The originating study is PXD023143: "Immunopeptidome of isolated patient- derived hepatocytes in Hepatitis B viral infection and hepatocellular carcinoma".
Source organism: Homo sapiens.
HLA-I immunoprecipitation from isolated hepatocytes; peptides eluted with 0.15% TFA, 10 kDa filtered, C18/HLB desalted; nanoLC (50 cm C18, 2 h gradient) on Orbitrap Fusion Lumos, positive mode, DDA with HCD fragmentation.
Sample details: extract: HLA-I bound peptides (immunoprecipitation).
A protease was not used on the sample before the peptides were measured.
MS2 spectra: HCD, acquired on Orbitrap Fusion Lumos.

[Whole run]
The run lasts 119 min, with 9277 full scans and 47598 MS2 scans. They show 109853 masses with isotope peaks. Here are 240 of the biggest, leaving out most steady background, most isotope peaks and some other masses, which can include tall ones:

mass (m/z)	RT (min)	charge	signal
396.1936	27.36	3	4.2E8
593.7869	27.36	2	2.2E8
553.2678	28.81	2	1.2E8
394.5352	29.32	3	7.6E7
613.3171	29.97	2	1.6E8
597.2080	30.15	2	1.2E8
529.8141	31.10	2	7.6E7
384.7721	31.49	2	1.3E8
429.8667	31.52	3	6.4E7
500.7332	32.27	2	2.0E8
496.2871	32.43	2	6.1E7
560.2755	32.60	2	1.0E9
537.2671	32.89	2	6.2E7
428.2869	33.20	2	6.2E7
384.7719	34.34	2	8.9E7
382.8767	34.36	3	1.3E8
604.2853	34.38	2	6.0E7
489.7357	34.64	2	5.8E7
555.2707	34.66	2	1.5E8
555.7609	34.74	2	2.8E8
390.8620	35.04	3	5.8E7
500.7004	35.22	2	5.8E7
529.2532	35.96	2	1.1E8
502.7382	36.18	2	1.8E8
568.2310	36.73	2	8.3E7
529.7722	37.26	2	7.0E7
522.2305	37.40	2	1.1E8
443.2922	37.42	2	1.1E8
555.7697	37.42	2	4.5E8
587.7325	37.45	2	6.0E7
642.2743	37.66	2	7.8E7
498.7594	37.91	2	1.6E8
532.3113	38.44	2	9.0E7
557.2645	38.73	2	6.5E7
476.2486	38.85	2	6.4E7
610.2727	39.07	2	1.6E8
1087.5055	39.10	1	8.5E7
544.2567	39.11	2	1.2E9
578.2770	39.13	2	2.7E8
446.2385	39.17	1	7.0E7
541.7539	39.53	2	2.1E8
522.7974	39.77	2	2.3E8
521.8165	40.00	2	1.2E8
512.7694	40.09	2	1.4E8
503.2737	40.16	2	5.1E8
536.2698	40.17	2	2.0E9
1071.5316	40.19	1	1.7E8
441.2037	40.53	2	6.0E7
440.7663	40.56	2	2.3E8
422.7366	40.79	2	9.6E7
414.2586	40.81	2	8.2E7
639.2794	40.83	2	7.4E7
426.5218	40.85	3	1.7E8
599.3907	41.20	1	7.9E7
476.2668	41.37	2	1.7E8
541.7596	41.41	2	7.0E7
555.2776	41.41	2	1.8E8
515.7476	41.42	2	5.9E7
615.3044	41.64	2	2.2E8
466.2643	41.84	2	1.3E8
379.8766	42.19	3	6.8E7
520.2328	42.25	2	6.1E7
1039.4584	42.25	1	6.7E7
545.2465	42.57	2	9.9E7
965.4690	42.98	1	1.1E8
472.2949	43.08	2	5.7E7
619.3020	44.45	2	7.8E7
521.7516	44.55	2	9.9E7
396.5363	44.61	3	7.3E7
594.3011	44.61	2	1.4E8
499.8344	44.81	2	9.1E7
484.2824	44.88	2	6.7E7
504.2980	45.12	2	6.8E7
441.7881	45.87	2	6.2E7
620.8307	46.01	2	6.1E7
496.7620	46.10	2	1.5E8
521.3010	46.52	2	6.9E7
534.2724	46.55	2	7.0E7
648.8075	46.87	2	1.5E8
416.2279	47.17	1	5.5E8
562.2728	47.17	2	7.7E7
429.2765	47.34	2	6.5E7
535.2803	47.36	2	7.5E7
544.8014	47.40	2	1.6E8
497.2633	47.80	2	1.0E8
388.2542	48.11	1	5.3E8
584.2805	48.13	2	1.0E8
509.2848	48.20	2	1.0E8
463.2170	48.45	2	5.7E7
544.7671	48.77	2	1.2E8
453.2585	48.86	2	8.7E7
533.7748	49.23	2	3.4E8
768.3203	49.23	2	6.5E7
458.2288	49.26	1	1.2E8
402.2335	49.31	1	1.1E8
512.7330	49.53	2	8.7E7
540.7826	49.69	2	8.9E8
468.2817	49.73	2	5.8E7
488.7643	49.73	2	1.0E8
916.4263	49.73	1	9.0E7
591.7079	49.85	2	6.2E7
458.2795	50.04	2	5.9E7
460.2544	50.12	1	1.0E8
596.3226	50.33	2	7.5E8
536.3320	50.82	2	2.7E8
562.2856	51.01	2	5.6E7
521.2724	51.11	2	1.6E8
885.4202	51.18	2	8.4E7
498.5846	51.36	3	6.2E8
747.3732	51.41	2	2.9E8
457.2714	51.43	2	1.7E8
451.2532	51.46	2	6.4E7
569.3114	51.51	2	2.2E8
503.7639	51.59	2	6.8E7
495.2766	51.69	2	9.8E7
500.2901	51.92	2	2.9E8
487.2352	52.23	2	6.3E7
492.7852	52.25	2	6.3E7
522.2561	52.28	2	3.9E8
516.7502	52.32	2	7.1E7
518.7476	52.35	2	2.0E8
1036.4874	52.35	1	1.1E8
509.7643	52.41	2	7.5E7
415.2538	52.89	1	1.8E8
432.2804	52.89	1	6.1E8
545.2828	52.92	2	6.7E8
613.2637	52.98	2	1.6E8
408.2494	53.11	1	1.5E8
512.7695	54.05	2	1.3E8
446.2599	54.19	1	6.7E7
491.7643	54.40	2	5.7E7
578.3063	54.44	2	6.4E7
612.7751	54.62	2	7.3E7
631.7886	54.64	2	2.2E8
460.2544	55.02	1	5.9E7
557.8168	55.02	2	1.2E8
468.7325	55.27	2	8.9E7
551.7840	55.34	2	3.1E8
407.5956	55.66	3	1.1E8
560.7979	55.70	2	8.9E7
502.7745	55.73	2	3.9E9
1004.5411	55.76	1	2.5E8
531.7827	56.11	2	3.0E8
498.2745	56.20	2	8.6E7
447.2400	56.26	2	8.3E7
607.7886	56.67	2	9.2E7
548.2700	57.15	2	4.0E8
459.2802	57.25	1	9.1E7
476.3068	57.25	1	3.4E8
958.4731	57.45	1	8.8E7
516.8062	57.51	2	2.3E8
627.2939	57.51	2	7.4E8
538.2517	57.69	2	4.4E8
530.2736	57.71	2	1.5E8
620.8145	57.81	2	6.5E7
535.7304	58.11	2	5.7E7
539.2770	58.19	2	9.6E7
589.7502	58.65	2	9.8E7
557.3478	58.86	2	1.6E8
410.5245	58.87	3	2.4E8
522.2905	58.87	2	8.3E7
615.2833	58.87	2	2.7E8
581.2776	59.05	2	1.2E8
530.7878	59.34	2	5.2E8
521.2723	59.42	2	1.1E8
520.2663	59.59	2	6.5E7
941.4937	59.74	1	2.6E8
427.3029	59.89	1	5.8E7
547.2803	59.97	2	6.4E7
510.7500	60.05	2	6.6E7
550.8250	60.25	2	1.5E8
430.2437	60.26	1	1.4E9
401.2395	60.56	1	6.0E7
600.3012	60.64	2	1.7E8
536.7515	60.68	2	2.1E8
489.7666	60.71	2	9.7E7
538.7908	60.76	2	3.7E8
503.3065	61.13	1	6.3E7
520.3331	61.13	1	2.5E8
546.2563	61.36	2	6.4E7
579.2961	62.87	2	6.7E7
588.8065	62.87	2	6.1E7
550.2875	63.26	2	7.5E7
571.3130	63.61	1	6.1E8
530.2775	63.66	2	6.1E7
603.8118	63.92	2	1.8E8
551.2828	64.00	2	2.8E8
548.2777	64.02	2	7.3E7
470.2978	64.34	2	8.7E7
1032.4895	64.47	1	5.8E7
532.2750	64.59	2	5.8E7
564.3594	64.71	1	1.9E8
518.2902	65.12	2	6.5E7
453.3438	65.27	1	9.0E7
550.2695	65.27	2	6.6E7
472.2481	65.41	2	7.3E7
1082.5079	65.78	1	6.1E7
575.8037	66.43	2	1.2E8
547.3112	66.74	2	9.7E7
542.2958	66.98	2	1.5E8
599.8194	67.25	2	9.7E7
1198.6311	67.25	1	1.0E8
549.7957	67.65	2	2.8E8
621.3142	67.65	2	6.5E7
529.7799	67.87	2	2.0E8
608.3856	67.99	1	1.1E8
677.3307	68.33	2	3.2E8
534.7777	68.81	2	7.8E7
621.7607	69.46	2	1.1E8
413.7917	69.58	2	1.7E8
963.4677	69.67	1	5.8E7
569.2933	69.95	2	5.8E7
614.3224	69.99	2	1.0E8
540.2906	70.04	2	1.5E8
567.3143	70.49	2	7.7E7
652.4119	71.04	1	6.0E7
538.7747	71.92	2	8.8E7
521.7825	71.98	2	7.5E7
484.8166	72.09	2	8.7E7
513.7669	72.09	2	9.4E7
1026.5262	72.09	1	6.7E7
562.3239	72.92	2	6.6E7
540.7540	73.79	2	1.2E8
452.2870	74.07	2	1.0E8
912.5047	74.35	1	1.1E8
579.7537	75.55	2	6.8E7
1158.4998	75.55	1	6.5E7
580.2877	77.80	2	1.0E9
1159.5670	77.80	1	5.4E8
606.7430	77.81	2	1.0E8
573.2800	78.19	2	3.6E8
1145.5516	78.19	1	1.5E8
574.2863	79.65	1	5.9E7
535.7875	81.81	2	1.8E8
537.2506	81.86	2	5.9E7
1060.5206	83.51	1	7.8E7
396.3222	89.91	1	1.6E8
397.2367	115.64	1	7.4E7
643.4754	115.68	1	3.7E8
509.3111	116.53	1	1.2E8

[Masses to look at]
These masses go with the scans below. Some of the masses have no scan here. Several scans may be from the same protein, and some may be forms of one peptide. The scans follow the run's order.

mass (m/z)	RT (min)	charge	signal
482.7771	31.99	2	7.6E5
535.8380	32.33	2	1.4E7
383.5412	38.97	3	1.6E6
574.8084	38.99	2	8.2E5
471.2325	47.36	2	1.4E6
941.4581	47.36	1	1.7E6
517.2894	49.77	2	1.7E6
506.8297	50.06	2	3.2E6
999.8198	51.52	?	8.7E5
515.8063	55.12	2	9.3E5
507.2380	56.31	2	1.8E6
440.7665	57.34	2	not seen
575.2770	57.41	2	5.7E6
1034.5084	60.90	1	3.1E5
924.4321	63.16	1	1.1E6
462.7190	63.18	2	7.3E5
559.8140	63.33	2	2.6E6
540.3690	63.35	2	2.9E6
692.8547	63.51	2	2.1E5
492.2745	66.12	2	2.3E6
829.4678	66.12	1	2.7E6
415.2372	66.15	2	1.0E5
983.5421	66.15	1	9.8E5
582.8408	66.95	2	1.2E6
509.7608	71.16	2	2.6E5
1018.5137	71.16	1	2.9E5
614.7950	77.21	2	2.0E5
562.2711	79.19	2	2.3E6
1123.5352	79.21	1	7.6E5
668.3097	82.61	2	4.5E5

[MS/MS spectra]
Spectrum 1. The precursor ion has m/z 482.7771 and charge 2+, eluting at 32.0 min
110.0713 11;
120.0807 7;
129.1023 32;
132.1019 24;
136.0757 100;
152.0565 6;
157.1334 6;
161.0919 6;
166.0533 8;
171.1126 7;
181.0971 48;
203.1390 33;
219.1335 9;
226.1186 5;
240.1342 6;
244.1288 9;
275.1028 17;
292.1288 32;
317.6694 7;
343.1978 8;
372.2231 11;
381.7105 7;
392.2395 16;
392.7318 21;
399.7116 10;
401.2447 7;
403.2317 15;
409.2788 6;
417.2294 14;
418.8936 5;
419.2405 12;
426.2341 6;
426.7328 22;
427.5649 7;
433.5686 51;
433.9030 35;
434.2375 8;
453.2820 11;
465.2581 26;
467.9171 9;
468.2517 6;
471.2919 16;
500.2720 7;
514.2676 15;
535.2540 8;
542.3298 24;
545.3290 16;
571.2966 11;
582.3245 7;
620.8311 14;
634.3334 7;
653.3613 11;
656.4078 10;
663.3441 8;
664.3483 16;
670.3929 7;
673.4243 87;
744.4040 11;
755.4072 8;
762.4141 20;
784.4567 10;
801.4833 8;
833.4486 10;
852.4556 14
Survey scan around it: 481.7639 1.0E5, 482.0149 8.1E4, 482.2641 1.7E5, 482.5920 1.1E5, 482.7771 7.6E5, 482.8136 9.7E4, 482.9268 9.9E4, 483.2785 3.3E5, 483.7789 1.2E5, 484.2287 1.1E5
Assigned peaks: 136.0757 (immonium Y), 673.4243 (y6), 203.1390 (y2), 292.1288 (b2), 132.1019 (y1), 392.7318 (y7-NH3 2+), 762.4141 (b6), 275.1028 (b2-NH3), 471.2919 (int. KDKV), 392.2395 (y7-H2O 2+), 545.3290 (y5), 417.2294 (b7 2+), 372.2231 (int. KDK), 744.4040 (b6-H2O), 784.4567 (y7-NH3), 833.4486 (b7), 244.1288 (int. KD), 663.3441 (b5), 801.4833 (y7), 343.1978 (int. DKV), 535.2540 (b4), 171.1126 (int. VA), 381.7105 (b6 2+), 401.2447 (y7 2+)
Possible peptides:
  YQKDKVAL [0.99]
Protein: E3 SUMO-protein ligase ZNF451 (ZNF451, Q9Y4E5)

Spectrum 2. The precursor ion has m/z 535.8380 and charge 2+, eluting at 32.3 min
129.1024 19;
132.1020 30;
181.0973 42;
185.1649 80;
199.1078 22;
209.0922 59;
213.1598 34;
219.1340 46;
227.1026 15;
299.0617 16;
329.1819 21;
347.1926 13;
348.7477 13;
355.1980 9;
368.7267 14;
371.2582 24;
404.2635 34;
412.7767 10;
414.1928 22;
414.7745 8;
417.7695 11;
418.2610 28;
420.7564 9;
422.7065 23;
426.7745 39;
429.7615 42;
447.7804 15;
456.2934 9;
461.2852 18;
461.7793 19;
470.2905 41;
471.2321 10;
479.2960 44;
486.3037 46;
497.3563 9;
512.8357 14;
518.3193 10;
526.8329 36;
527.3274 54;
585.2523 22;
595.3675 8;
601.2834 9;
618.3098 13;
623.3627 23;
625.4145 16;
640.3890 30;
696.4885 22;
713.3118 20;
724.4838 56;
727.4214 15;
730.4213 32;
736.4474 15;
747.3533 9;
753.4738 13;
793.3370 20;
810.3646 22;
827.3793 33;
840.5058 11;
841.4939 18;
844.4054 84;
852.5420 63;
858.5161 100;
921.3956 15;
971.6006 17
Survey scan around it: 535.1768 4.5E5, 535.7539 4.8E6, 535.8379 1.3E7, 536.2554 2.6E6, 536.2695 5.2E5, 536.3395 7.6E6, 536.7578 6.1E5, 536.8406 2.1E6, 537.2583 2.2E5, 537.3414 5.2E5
Assigned peaks: 858.5161 (y7), 185.1649 (a2), 852.5420 (b7), 724.4838 (b6), 527.3274 (precursor-NH3 2+), 219.1340 (y2), 486.3037 (y8 2+), 429.7615 (y7 2+), 470.2905 (b8 2+), 426.7745 (b7 2+), 526.8329 (precursor-H2O 2+), 213.1598 (b2), 730.4213 (y6), 132.1020 (y1), 418.2610 (b7-NH3 2+), 696.4885 (a6), 329.1819 (y3-H2O), 461.7793 (b8-NH3 2+), 461.2852 (b8-H2O 2+), 841.4939 (y7-NH3), 971.6006 (y8), 625.4145 (b5), 347.1926 (y3), 840.5058 (y7-H2O), 417.7695 (b7-H2O 2+), 497.3563 (b4), 420.7564 (y7-H2O 2+)
Possible peptides:
  VLKRQVQSL [0.99]
Protein: SWI/SNF-related matrix-associated actin-dependent regulator of chromatin subfamily E member 1 (SMARCE1, Q969G3)

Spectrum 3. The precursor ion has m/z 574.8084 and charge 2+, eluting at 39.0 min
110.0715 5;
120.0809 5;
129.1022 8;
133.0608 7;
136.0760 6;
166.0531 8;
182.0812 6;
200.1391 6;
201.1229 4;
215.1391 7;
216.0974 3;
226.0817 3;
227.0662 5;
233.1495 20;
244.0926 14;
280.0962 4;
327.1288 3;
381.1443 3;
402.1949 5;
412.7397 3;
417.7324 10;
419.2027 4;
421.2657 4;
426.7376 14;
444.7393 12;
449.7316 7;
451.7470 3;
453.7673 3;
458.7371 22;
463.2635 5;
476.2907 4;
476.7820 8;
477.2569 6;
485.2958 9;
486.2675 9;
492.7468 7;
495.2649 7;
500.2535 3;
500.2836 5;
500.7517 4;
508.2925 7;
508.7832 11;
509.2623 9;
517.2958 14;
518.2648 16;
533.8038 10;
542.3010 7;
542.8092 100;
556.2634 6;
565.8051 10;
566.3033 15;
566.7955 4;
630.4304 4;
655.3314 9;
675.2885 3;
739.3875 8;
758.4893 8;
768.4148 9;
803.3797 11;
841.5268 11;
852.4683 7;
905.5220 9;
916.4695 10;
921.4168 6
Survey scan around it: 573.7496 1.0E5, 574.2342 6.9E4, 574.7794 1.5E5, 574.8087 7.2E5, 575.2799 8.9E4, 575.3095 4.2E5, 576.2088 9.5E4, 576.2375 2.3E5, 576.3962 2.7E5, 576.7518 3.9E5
Assigned peaks: 542.8092 (precursor-CH4SO 2+), 458.7371 (b7 2+), 233.1495 (y2), 244.0926 (b2), 517.2958 (y8 2+), 841.5268 (y7-CH4SO), 508.7832 (y8-NH3 2+), 803.3797 (b6), 916.4695 (b7), 565.8051 (precursor-H2O 2+), 509.2623 (b8 2+), 485.2958 (y8-CH4SO 2+), 905.5220 (y7), 739.3875 (b6-CH4SO), 758.4893 (y6), 449.7316 (b7-H2O 2+), 852.4683 (b7-CH4SO), 215.1391 (y2-H2O), 508.2925 (y8-H2O 2+), 402.1949 (b6 2+), 227.0662 (b2-NH3), 630.4304 (y5), 500.7517 (b8-NH3 2+), 500.2535 (b8-H2O 2+), 675.2885 (b5), 216.0974 (a2), 327.1288 (b3-CH4SO), 226.0817 (b2-H2O)
Possible peptides:
  DQM(+15.99)QRKLTL [0.99]
Protein: NudC domain-containing protein 2 (NUDCD2, Q8WVJ2)

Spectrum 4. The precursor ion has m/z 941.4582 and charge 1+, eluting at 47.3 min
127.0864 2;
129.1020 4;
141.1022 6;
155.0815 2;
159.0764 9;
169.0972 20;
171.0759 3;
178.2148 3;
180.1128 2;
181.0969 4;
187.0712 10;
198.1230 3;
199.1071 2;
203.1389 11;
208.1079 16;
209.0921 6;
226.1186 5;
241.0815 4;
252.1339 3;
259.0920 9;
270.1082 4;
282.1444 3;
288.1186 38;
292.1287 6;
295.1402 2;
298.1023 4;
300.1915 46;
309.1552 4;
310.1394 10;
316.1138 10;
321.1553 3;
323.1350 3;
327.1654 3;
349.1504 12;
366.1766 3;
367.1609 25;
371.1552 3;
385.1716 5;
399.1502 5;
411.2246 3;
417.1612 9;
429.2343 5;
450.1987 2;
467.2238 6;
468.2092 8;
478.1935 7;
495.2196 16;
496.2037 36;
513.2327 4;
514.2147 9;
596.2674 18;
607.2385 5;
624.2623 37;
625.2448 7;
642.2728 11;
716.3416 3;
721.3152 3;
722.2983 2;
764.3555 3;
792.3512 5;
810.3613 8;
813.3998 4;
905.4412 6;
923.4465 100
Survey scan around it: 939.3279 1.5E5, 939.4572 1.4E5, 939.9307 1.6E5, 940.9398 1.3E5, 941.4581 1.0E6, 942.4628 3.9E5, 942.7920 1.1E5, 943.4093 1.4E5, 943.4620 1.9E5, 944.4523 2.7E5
Assigned peaks: 923.4465 (precursor-H2O), 300.1915 (y3), 288.1186 (int. TGE), 624.2623 (b6-H2O), 496.2037 (b5-NH3), 367.1609 (b4-NH3), 169.0972 (int. PA), 495.2196 (b5-H2O), 203.1389 (y2), 642.2728 (b6), 187.0712 (int. GE), 316.1138 (int. GEE), 417.1612 (int. TGEE), 514.2147 (int. PTGEE), 159.0764 (int. TG), 259.0920 (int. EE), 810.3613 (b8), 625.2448 (b6-NH3), 141.1022 (int. PA-CO), 429.2343 (y4), 226.1186 (b2), 792.3512 (b8-H2O), 385.1716 (int. PTGE), 298.1023 (int. GEE-H2O), 181.0969 (int. PT-H2O), 513.2327 (b5), 813.3998 (y8), 241.0815 (int. EE-H2O), 270.1082 (int. TGE-H2O), 366.1766 (b4-H2O), 411.2246 (y4-H2O), 716.3416 (y7), 721.3152 (b7-H2O), 198.1230 (a2), 327.1654 (b3), 722.2983 (b7-NH3), 199.1071 (int. PT)
Possible peptides:
  QPTGEEPAL [0.99]
Protein: Polycomb group RING finger protein 1 (PCGF1, Q9BSM1)

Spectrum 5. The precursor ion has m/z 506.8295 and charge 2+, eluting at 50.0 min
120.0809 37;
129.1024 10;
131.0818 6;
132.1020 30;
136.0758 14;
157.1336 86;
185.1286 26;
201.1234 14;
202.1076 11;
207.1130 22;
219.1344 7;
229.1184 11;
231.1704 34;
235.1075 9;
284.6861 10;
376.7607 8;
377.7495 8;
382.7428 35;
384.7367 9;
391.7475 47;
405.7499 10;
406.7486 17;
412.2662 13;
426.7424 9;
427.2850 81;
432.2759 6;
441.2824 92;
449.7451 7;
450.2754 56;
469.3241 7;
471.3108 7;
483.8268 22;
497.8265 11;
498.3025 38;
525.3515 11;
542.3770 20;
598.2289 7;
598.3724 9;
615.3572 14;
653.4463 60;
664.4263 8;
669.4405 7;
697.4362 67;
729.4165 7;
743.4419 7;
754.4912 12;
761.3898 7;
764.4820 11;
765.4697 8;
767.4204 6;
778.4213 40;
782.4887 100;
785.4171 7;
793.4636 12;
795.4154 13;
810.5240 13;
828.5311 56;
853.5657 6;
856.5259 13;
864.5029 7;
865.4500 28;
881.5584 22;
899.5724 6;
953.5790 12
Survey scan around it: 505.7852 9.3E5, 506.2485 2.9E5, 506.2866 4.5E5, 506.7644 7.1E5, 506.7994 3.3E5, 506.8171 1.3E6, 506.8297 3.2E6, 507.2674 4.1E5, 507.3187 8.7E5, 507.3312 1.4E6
Assigned peaks: 782.4887 (b7), 441.2824 (b8 2+), 157.1336 (a2), 653.4463 (b6), 828.5311 (y7), 391.7475 (b7 2+), 382.7428 (b7-H2O 2+), 231.1704 (y2), 132.1020 (y1), 185.1286 (b2), 881.5584 (b8), 201.1234 (int. EV-CO), 810.5240 (y7-H2O), 412.2662 (b4), 754.4912 (a7), 229.1184 (int. EV), 497.8265 (precursor-H2O 2+), 525.3515 (b5), 764.4820 (b7-H2O), 765.4697 (b7-NH3), 469.3241 (int. ARLK), 471.3108 (y8 2+), 432.2759 (b8-H2O 2+), 853.5657 (a8)
Possible peptides:
  AIARLKEVL [0.99]
Protein: Farnesyl pyrophosphate synthase (FDPS, P14324)

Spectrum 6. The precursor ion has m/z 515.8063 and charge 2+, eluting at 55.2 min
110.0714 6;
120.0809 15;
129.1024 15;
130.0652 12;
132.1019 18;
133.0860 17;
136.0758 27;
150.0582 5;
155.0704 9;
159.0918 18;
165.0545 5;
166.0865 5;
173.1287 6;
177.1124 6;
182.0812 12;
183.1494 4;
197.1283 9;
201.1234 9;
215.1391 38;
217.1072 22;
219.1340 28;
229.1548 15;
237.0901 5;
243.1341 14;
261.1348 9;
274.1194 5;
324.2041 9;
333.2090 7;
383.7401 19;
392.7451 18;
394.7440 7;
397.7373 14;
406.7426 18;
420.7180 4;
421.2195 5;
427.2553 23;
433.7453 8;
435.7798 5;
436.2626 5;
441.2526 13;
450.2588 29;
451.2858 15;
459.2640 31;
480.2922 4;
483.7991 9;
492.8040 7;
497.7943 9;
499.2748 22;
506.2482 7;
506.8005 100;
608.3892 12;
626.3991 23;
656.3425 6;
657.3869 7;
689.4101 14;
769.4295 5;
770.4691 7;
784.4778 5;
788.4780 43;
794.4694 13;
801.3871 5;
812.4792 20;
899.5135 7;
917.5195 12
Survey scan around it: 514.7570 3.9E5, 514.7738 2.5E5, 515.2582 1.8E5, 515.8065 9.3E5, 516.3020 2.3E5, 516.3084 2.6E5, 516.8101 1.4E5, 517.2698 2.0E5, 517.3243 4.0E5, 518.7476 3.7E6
Assigned peaks: 506.8005 (precursor-H2O 2+), 788.4780 (y6), 215.1391 (a2), 450.2588 (b7 2+), 219.1340 (y2), 626.3991 (b5), 812.4792 (b6), 406.7426 (b6 2+), 159.0918 (immonium W), 132.1019 (y1), 451.2858 (y7 2+), 397.7373 (b6-H2O 2+), 243.1341 (b2), 689.4101 (y5), 441.2526 (b7-H2O 2+), 794.4694 (b6-H2O), 608.3892 (b5-H2O), 201.1234 (y2-H2O), 394.7440 (y6 2+), 899.5135 (b7), 770.4691 (y6-H2O), 274.1194 (int. WS), 480.2922 (b4-H2O)
Possible peptides:
  ELVRKWSL [0.99]
Protein: Arfaptin-1 (ARFIP1, P53367)

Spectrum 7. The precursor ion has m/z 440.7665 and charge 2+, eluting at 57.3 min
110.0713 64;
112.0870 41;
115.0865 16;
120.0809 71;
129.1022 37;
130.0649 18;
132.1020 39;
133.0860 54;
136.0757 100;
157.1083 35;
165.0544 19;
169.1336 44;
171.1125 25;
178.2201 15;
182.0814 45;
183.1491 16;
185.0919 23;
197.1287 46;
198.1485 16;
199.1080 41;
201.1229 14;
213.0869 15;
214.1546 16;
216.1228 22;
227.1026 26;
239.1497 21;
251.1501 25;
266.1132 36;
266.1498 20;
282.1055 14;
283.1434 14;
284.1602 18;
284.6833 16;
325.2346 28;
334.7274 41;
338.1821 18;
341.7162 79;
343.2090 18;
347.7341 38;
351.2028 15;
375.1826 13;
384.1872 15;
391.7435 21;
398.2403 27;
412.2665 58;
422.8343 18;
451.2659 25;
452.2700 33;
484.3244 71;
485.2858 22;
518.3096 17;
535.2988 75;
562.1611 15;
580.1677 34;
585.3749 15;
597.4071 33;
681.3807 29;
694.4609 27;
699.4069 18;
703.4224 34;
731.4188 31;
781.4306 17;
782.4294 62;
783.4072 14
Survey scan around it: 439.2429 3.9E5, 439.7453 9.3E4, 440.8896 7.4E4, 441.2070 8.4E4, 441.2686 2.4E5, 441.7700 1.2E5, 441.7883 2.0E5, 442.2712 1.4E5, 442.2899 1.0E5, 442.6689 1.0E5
Assigned peaks: 535.2988 (b5-H2O), 484.3244 (y4), 112.0870 (immonium R-NH3), 132.1020 (y1), 347.7341 (y6 2+), 266.1132 (b3-H2O), 597.4071 (y5), 731.4188 (b7-H2O), 694.4609 (y6)
Possible peptides:
  EGPLRPVL [0.90]
Protein: E3 SUMO-protein ligase ZNF451 (ZNF451, Q9Y4E5)

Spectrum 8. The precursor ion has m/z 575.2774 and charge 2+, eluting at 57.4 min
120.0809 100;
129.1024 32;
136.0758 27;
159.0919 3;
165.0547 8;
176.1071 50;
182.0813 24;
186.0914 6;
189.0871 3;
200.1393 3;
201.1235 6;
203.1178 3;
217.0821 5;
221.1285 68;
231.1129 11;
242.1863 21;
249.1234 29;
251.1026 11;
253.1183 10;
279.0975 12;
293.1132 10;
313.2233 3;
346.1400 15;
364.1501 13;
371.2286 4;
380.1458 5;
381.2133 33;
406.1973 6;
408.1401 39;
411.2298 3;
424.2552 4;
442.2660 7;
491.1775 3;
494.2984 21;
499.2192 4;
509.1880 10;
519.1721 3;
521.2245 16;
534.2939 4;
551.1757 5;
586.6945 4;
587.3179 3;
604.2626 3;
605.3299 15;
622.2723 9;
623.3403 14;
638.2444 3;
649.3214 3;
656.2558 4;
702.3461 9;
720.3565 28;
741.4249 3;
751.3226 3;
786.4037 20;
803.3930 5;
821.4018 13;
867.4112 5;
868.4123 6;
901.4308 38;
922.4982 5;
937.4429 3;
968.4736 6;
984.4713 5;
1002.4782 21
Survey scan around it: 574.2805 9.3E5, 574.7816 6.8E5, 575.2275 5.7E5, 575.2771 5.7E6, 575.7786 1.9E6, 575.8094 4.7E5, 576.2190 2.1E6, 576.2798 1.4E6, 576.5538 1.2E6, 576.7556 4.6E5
Assigned peaks: 120.0809 (immonium F), 221.1285 (a2), 408.1401 (int. DYE), 901.4308 (y7), 381.2133 (y3), 249.1234 (b2), 136.0758 (immonium Y), 182.0813 (y1), 1002.4782 (y8), 242.1863 (int. LK), 494.2984 (y4), 786.4037 (y6), 521.2245 (int. DYEL), 605.3299 (y5-H2O), 346.1400 (b3-H2O), 623.3403 (y5), 364.1501 (b3), 279.0975 (int. DY), 251.1026 (int. DY-CO), 231.1129 (b2-H2O), 293.1132 (int. YE), 509.1880 (int. TDYE), 253.1183 (y2), 442.2660 (int. ELKA), 406.1973 (int. YEL), 968.4736 (b8), 380.1458 (int. TDY), 217.0821 (int. TD), 984.4713 (y8-H2O), 534.2939 (int. YELK), 656.2558 (b5), 371.2286 (int. ELK), 751.3226 (b6-H2O), 200.1393 (int. KA), 313.2233 (int. LKA), 638.2444 (b5-H2O), 189.0871 (int. TD-CO)
Possible peptides:
  FTDYELKAY [0.99]
Protein: Bile salt export pump (ABCB11, O95342)

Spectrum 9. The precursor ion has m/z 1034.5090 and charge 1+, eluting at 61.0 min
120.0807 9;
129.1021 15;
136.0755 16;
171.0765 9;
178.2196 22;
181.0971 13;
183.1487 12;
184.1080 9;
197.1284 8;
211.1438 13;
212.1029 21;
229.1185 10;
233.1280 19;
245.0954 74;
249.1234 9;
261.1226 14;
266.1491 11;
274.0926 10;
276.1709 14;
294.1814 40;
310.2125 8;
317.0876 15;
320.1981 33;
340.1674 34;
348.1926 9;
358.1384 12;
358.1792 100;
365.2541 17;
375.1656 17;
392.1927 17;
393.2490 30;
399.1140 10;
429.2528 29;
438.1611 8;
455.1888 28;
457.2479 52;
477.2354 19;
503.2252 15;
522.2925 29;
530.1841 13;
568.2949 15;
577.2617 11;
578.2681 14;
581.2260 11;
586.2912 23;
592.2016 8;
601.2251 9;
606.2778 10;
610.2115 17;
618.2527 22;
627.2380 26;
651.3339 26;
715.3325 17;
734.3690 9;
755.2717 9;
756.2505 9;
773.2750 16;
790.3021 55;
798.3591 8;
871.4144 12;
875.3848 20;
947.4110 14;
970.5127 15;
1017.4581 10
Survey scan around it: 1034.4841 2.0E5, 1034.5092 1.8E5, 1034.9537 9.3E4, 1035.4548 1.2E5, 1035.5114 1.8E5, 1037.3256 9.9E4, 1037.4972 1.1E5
Assigned peaks: 358.1792 (b3), 245.0954 (b2), 457.2479 (b4), 294.1814 (b3-CH4SO), 393.2490 (b4-CH4SO), 429.2528 (a4), 522.2925 (b5-CH4SO), 651.3339 (b6-CH4SO), 586.2912 (b5), 715.3325 (b6), 970.5127 (precursor-CH4SO), 568.2949 (int. PLVEE), 578.2681 (y5), 181.0971 (b2-CH4SO), 310.2125 (int. PLV)
Possible peptides:
  M(+15.99)PLVEETSL [0.99]
Protein: Oxidative stress-induced growth inhibitor 2 (OSGIN2, Q9Y236)

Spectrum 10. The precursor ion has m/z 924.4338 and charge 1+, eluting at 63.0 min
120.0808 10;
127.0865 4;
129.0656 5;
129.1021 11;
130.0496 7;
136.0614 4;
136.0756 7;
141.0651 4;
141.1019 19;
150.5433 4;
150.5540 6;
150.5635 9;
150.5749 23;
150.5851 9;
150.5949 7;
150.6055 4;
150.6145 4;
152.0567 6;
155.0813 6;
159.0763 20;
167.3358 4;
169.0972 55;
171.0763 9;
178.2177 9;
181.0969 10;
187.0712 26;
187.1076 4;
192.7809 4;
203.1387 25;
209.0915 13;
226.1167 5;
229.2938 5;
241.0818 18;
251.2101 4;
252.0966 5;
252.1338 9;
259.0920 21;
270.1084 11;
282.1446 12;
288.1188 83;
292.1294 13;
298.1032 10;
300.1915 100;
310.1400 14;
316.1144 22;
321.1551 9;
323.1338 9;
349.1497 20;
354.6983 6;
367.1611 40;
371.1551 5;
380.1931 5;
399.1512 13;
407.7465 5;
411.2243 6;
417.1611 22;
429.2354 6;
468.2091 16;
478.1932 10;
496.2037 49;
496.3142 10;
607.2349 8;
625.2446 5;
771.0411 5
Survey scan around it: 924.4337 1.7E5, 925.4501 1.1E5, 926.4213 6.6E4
Against scan 4, the neutral mass is about 17.02 Da lighter. The peaks in common include that scan's y2, y3 and y4. Moved by the same mass: that scan's b2 to 209.0915, b3 to 310.1400, b5 to 496.2037, b6 to 625.2446.
Assigned peaks: 300.1915 (y3), 288.1188 (int. TGE), 496.2037 (b5), 367.1611 (b4), 203.1387 (y2), 417.1611 (int. TGEE), 316.1144 (int. GEE), 349.1497 (b4-H2O), 468.2091 (a5), 310.1400 (b3), 209.0915 (b2), 282.1446 (a3), 270.1084 (int. TGE-H2O), 298.1032 (int. GEE-H2O), 181.0969 (a2), 478.1932 (b5-H2O), 607.2349 (b6-H2O), 429.2354 (y4), 411.2243 (y4-H2O), 625.2446 (b6)
Possible peptides:
  (-17.03)-QPTGEEPAL [0.99]
Protein: Polycomb group RING finger protein 1 (PCGF1, Q9BSM1)

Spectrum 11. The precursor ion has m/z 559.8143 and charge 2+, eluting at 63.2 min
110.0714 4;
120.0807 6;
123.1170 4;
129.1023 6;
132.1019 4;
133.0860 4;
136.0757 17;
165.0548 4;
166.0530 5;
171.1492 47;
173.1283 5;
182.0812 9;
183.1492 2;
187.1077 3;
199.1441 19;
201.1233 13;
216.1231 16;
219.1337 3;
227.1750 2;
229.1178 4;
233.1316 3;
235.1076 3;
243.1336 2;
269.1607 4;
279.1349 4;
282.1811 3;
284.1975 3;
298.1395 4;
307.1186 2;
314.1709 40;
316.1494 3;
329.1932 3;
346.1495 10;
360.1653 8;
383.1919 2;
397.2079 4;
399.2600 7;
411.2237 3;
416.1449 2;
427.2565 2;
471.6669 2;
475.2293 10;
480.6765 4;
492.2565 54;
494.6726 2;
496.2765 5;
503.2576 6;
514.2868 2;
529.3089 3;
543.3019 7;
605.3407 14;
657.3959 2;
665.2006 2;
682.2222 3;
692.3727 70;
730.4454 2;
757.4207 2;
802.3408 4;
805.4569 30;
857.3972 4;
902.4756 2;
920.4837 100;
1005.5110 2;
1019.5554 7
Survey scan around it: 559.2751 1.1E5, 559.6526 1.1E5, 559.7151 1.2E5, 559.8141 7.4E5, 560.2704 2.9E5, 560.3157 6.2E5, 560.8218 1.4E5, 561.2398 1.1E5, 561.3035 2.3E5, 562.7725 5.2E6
Assigned peaks: 920.4837 (y8), 692.3727 (y6), 492.2565 (y4), 171.1492 (a2), 314.1709 (b3), 805.4569 (y7), 199.1441 (b2), 136.0757 (immonium Y), 605.3407 (y5), 201.1233 (int. IS), 475.2293 (y4-NH3), 182.0812 (y1), 399.2600 (a4), 1019.5554 (y9), 496.2765 (b5-H2O), 173.1283 (int. IS-CO), 298.1395 (int. DIS-H2O), 229.1178 (int. DI), 316.1494 (int. DIS), 902.4756 (y8-H2O), 514.2868 (b5), 427.2565 (b4)
Possible peptides:
  VVDISIPGRY [0.99]
Protein: Mucin-6 (MUC6, Q6W4X9)

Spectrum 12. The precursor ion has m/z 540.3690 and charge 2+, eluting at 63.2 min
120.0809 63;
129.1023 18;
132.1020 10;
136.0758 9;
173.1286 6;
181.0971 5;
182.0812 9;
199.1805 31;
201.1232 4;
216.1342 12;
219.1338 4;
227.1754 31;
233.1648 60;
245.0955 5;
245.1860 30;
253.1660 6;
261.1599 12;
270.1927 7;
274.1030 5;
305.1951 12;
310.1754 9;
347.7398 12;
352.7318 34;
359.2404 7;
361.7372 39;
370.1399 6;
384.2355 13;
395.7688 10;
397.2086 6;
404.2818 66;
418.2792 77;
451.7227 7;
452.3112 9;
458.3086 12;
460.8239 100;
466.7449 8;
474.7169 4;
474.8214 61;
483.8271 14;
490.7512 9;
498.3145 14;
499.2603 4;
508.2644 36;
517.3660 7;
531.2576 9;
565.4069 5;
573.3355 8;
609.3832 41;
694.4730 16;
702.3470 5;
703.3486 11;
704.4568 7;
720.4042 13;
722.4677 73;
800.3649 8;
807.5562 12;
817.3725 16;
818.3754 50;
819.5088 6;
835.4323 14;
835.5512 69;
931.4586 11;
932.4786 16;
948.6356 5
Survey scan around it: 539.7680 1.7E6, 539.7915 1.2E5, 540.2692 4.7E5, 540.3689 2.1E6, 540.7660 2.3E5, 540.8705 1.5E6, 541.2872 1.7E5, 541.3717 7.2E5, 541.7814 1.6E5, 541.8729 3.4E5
Assigned peaks: 418.2792 (b7 2+), 722.4677 (b6), 835.5512 (b7), 474.8214 (b8 2+), 609.3832 (b5), 361.7372 (b6 2+), 352.7318 (b6-H2O 2+), 227.1754 (y2-H2O), 245.1860 (y2), 694.4730 (a6), 483.8271 (y8 2+), 384.2355 (b3), 305.1951 (b5 2+), 807.5562 (a7), 132.1020 (y1), 704.4568 (b6-H2O), 270.1927 (b2), 253.1660 (b2-NH3), 948.6356 (b8), 565.4069 (int. PKILL)
Possible peptides:
  IRNPKILLL [0.99]
Protein: Bile salt export pump (ABCB11, O95342)

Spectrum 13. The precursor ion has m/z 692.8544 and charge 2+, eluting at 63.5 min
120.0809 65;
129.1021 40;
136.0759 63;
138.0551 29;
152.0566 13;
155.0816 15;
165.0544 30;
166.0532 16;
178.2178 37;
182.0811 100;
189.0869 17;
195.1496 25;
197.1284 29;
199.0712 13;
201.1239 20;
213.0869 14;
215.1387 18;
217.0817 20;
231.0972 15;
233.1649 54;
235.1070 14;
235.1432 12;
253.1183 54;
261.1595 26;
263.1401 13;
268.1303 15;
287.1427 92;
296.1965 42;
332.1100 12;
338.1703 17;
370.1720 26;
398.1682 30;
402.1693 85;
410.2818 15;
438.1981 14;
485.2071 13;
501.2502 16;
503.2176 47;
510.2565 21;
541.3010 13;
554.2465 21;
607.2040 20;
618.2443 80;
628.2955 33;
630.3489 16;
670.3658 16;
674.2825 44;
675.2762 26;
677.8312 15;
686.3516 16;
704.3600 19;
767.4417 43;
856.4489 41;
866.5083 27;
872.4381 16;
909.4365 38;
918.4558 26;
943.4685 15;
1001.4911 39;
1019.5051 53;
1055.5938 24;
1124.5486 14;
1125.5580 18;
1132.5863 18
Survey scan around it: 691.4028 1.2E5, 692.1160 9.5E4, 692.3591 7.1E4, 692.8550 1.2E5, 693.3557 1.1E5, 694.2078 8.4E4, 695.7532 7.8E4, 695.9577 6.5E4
Assigned peaks: 182.0811 (y1), 120.0809 (immonium F), 136.0759 (immonium Y), 233.1649 (a2), 253.1183 (y2), 1019.5051 (b9), 1001.4911 (b9-H2O), 918.4558 (b8), 261.1595 (b2), 510.2565 (b9 2+), 704.3600 (b6), 1125.5580 (y10 13C), 1132.5863 (b10), 686.3516 (b6-H2O), 501.2502 (b9-H2O 2+), 235.1070 (y2-H2O), 1124.5486 (y10)
Possible peptides:
  FIEDKAVDTLAY [0.95]
Protein: ATPase WRNIP1 (WRNIP1, Q96S55)

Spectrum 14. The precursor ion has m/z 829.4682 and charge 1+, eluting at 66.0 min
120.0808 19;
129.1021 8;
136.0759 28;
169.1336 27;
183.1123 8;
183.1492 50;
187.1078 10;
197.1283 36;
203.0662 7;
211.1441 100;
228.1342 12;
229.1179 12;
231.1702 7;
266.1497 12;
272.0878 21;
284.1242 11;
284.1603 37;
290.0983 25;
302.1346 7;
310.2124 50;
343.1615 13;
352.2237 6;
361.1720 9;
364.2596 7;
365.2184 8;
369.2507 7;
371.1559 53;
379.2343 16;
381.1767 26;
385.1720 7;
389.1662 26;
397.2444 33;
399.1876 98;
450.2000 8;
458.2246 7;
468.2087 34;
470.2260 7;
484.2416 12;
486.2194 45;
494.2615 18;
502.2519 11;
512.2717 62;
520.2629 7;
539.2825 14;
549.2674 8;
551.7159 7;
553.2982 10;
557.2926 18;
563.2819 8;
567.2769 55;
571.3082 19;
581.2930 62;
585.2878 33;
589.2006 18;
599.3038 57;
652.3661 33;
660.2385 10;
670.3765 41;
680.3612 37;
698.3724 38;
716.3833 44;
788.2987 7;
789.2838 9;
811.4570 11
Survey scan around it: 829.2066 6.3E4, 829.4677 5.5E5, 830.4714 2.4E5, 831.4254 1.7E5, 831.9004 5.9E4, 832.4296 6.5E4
Assigned peaks: 211.1441 (b2), 399.1876 (int. PVSD), 512.2717 (b5), 581.2930 (b6-H2O), 599.3038 (b6), 183.1492 (a2), 310.2124 (b3), 486.2194 (int. PVSDS), 716.3833 (y7), 670.3765 (a7), 698.3724 (b7), 284.1603 (int. PVS), 680.3612 (b7-H2O), 397.2444 (b4), 585.2878 (int. PVSDSV), 389.1662 (int. VSDS), 290.0983 (int. SDS), 272.0878 (int. SDS-H2O), 571.3082 (a6), 494.2615 (b5-H2O), 379.2343 (b4-H2O), 266.1497 (int. PVS-H2O), 284.1242 (int. VSD-H2O), 502.2519 (y5-H2O), 811.4570 (precursor-H2O), 369.2507 (a4), 520.2629 (y5), 231.1702 (y2), 302.1346 (int. VSD)
Possible peptides:
  LPVSDSVL [0.99]
Protein: Complement component C8 gamma chain (C8G, P07360)

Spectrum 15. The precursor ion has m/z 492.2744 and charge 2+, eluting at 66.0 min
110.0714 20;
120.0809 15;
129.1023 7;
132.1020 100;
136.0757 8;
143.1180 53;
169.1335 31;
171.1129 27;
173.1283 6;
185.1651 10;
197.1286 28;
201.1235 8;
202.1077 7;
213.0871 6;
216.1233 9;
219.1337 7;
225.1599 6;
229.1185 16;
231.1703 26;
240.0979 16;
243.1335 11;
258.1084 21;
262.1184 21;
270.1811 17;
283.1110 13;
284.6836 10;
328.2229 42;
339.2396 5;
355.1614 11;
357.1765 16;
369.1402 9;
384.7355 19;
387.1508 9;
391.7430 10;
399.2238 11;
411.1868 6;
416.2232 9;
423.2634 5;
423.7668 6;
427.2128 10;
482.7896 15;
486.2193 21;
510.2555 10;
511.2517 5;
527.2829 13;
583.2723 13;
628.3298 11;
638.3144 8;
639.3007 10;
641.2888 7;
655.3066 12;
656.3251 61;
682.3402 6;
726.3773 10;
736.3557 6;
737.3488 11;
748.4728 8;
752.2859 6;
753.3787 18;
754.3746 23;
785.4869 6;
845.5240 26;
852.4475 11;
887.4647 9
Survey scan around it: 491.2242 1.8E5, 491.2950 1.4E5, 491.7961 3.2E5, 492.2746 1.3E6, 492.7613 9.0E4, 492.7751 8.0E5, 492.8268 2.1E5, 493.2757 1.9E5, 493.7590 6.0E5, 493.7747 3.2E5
Assigned peaks: 132.1020 (y1), 656.3251 (b6), 143.1180 (a2), 328.2229 (y3), 169.1335 (int. PV-CO), 197.1286 (int. PV), 171.1129 (b2), 231.1703 (y2), 486.2193 (int. VEQE), 258.1084 (int. EQ), 753.3787 (b7), 270.1811 (b3), 229.1185 (int. VE), 357.1765 (int. VEQ), 240.0979 (int. EQ-H2O), 527.2829 (b5), 852.4475 (b8), 399.2238 (b4), 355.1614 (int. QEP), 628.3298 (a6), 639.3007 (b6-NH3), 510.2555 (b5-NH3), 387.1508 (int. EQE), 369.1402 (int. EQE-H2O), 201.1235 (int. VE-CO), 638.3144 (b6-H2O), 736.3557 (b7-NH3)
Possible peptides:
  GIVEQEPVL [0.99]
Protein: Bile salt export pump (ABCB11, O95342)

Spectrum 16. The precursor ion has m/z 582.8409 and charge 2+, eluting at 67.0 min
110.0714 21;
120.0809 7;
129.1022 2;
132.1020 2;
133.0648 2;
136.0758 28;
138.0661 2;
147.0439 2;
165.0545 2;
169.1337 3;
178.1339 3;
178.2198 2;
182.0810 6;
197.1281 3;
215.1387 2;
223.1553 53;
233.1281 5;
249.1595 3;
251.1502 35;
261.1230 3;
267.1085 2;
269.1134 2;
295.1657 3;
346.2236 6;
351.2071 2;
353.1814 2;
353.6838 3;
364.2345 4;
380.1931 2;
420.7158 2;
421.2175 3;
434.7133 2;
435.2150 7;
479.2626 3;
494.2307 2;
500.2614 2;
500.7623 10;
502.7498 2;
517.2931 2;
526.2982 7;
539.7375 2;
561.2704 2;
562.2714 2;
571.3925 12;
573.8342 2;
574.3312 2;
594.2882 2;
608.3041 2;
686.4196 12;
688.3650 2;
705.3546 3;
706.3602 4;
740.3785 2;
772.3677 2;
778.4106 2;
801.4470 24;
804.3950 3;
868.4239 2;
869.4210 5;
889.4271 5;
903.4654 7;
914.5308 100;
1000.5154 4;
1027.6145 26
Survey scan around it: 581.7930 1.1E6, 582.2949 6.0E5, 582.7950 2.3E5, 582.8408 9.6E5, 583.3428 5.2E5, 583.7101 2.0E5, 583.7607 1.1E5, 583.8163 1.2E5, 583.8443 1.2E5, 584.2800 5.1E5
Assigned peaks: 914.5308 (y8), 223.1553 (a2), 251.1502 (b2), 1027.6145 (y9), 801.4470 (y7), 110.0714 (immonium H), 571.3925 (y5), 686.4196 (y6), 346.2236 (b3-H2O), 364.2345 (b3), 479.2626 (b4), 574.3312 (precursor-NH3 2+), 132.1020 (y1), 778.4106 (b7), 594.2882 (b5), 517.2931 (b9 2+), 573.8342 (precursor-H2O 2+)
Possible peptides:
  HIIDDALVRL [0.99]
Protein: Ubiquitin-protein ligase E3A (UBE3A, Q05086)

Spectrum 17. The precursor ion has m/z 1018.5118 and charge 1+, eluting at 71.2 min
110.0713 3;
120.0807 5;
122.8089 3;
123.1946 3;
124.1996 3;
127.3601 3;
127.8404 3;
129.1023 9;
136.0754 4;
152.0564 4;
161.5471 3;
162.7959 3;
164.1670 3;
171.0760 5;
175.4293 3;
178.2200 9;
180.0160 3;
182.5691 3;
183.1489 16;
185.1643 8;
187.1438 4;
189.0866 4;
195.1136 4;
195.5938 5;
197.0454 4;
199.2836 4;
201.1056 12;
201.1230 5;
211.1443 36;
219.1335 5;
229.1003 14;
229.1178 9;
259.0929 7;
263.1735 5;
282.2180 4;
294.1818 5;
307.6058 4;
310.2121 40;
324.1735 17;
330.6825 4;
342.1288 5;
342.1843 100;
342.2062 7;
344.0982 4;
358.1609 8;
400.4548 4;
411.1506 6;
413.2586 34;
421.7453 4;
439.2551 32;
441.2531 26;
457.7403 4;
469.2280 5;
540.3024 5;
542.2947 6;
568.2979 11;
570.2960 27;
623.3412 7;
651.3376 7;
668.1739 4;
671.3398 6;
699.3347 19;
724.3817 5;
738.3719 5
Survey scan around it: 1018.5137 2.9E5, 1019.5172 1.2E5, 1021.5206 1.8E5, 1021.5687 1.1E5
Compared with scan 9, the neutral mass is about 16.00 Da lighter. Shifted by that mass: scan 9's b2 to 229.1003, b3 to 342.1843, b4 to 441.2531, b5 to 570.2960, b6 to 699.3347.
Assigned peaks: 342.1843 (b3), 310.2121 (int. PLV), 413.2586 (a4), 439.2551 (int. PLVE), 570.2960 (b5), 441.2531 (b4), 699.3347 (b6), 229.1003 (b2), 201.1056 (a2), 568.2979 (int. PLVEE), 358.1609 (int. VEE), 671.3398 (a6), 201.1230 (y2-H2O), 219.1335 (y2)
Possible peptides:
  MPLVEETSL [0.99]
Protein: Oxidative stress-induced growth inhibitor 2 (OSGIN2, Q9Y236)

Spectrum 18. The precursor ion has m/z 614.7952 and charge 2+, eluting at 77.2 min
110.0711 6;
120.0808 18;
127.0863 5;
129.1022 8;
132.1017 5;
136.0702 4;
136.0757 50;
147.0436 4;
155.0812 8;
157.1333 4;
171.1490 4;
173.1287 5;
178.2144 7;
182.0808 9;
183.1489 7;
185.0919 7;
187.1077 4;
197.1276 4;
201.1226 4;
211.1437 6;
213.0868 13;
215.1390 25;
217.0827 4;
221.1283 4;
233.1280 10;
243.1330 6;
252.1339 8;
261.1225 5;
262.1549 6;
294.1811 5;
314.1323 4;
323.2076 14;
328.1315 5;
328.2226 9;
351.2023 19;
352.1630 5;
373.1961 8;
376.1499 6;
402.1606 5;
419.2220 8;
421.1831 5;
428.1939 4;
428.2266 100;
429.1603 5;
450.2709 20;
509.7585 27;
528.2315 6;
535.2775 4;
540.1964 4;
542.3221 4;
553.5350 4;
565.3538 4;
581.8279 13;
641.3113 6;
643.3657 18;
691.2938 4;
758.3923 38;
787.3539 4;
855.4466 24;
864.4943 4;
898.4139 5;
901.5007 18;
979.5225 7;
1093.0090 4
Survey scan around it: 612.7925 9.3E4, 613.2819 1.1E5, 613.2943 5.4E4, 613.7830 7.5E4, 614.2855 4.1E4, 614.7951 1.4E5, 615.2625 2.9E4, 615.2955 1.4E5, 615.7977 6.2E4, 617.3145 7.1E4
Assigned peaks: no ion series assigned
Possible peptides: not identified

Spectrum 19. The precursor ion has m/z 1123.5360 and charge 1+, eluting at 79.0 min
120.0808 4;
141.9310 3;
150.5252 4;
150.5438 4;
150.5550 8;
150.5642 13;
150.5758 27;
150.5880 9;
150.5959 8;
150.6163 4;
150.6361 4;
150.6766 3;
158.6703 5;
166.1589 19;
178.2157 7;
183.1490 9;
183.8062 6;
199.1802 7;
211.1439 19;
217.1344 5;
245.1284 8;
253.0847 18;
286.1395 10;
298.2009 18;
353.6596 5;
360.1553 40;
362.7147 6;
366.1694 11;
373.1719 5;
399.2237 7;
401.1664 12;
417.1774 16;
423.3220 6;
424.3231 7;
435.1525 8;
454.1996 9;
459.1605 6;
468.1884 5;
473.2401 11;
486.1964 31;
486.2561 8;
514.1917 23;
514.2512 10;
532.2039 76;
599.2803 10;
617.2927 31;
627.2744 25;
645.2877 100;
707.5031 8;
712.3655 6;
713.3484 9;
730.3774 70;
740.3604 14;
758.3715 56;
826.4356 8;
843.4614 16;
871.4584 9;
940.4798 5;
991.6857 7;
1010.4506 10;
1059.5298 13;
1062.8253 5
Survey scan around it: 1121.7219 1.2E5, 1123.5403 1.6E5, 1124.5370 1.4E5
Assigned peaks: 645.2877 (b6), 532.2039 (int. PFDGD), 730.3774 (a7), 758.3715 (b7), 360.1553 (int. PFD), 617.2927 (a6), 627.2744 (b6-H2O), 211.1439 (b2), 253.0847 (y2), 843.4614 (a8), 417.1774 (int. PFDG), 740.3604 (b7-H2O), 1059.5298 (precursor-CH4SO), 401.1664 (int. DGDL), 473.2401 (b4), 366.1694 (y3), 286.1395 (int. GDL), 1010.4506 (y9), 183.1490 (a2), 871.4584 (b8), 435.1525 (int. FDGD), 399.2237 (int. GDLL), 940.4798 (b9-H2O), 120.0808 (immonium F)
Possible peptides:
  IPFDGDLLSM(+15.99) [0.99]
Protein: Vacuolar protein sorting-associated protein 33A (VPS33A, Q96AX1)

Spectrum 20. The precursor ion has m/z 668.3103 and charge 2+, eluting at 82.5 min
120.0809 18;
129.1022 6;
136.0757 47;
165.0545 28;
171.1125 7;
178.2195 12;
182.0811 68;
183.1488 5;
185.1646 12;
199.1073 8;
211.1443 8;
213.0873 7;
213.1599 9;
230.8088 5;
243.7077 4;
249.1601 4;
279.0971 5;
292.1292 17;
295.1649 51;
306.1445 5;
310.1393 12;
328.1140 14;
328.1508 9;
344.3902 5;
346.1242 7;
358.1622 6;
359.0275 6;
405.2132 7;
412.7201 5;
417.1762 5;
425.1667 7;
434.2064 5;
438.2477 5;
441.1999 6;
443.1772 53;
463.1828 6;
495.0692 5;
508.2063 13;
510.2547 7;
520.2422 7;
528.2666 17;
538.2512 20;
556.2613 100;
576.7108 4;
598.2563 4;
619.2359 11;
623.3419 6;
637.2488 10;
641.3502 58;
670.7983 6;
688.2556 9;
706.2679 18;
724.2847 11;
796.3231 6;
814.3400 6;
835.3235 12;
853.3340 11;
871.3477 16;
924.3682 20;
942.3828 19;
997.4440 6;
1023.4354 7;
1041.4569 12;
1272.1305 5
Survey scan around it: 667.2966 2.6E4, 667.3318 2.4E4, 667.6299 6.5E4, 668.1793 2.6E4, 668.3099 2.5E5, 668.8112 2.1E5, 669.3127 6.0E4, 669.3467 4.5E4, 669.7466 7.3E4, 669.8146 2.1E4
Assigned peaks: 182.0811 (y1), 295.1649 (y2), 136.0757 (immonium Y), 924.3682 (b8-H2O), 942.3828 (b8), 706.2679 (b6-H2O), 120.0809 (immonium F), 871.3477 (b7), 328.1140 (b3-H2O), 508.2063 (int. TDYQ), 1041.4569 (b9), 724.2847 (b6), 619.2359 (b5-H2O), 853.3340 (b7-H2O), 637.2488 (b5), 213.0873 (b2-H2O), 1023.4354 (b9-H2O), 346.1242 (b3), 405.2132 (int. SFAV), 306.1445 (int. SFA), 434.2064 (int. QSFA)
Possible peptides:
  ETDYQSFAVLY [0.99]
Protein: Complement component C8 gamma chain (C8G, P07360)

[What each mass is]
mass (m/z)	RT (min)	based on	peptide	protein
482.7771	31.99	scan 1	YQKDKVAL	ZNF451
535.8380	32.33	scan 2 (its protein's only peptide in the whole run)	VLKRQVQSL	SMARCE1 (rests on one peptide)
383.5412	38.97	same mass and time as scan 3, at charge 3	DQM(+15.99)QRKLTL	NUDCD2
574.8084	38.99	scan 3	DQM(+15.99)QRKLTL	NUDCD2
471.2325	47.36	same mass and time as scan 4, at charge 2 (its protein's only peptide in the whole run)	QPTGEEPAL	PCGF1 (rests on one peptide)
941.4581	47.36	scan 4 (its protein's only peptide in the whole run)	QPTGEEPAL	PCGF1 (rests on one peptide)
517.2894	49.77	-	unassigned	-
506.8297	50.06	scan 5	AIARLKEVL	FDPS
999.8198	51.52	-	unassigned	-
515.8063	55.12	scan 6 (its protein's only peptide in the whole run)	ELVRKWSL	ARFIP1 (rests on one peptide)
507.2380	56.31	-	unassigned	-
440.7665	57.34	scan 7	EGPLRPVL	ZNF451
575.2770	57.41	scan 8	FTDYELKAY	ABCB11
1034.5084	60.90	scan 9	M(+15.99)PLVEETSL	OSGIN2
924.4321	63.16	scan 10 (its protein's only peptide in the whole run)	(-17.03)-QPTGEEPAL	PCGF1 (rests on one peptide)
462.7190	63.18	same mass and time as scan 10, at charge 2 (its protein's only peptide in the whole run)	(-17.03)-QPTGEEPAL	PCGF1 (rests on one peptide)
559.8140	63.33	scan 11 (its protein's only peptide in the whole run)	VVDISIPGRY	MUC6 (rests on one peptide)
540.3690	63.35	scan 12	IRNPKILLL	ABCB11
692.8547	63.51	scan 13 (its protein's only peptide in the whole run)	FIEDKAVDTLAY	WRNIP1 (rests on one peptide)
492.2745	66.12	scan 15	GIVEQEPVL	ABCB11
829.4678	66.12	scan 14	LPVSDSVL	C8G
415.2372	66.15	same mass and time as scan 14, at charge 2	LPVSDSVL	C8G
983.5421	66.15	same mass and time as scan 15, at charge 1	GIVEQEPVL	ABCB11
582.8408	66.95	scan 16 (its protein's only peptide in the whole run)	HIIDDALVRL	UBE3A (rests on one peptide)
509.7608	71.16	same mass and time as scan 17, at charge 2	MPLVEETSL	OSGIN2
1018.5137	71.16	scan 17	MPLVEETSL	OSGIN2
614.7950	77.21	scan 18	unassigned	-
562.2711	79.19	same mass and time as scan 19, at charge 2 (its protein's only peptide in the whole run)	IPFDGDLLSM(+15.99)	VPS33A (rests on one peptide)
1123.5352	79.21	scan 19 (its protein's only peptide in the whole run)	IPFDGDLLSM(+15.99)	VPS33A (rests on one peptide)
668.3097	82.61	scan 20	ETDYQSFAVLY	C8G

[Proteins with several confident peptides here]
- Scans 1 and 7: 2 peptides of E3 SUMO-protein ligase ZNF451 (ZNF451, Q9Y4E5). These scans cover residues 36-43 and 73-80 of its 1061 residues.
- Scans 8, 12 and 15: 3 peptides of Bile salt export pump (ABCB11, O95342). These scans cover residues 266-274, 499-507 and 574-582 of its 1321 residues.
- Scans 14 and 20: 2 peptides of Complement component C8 gamma chain (C8G, P07360). These scans cover residues 129-139 and 155-162 of its 202 residues.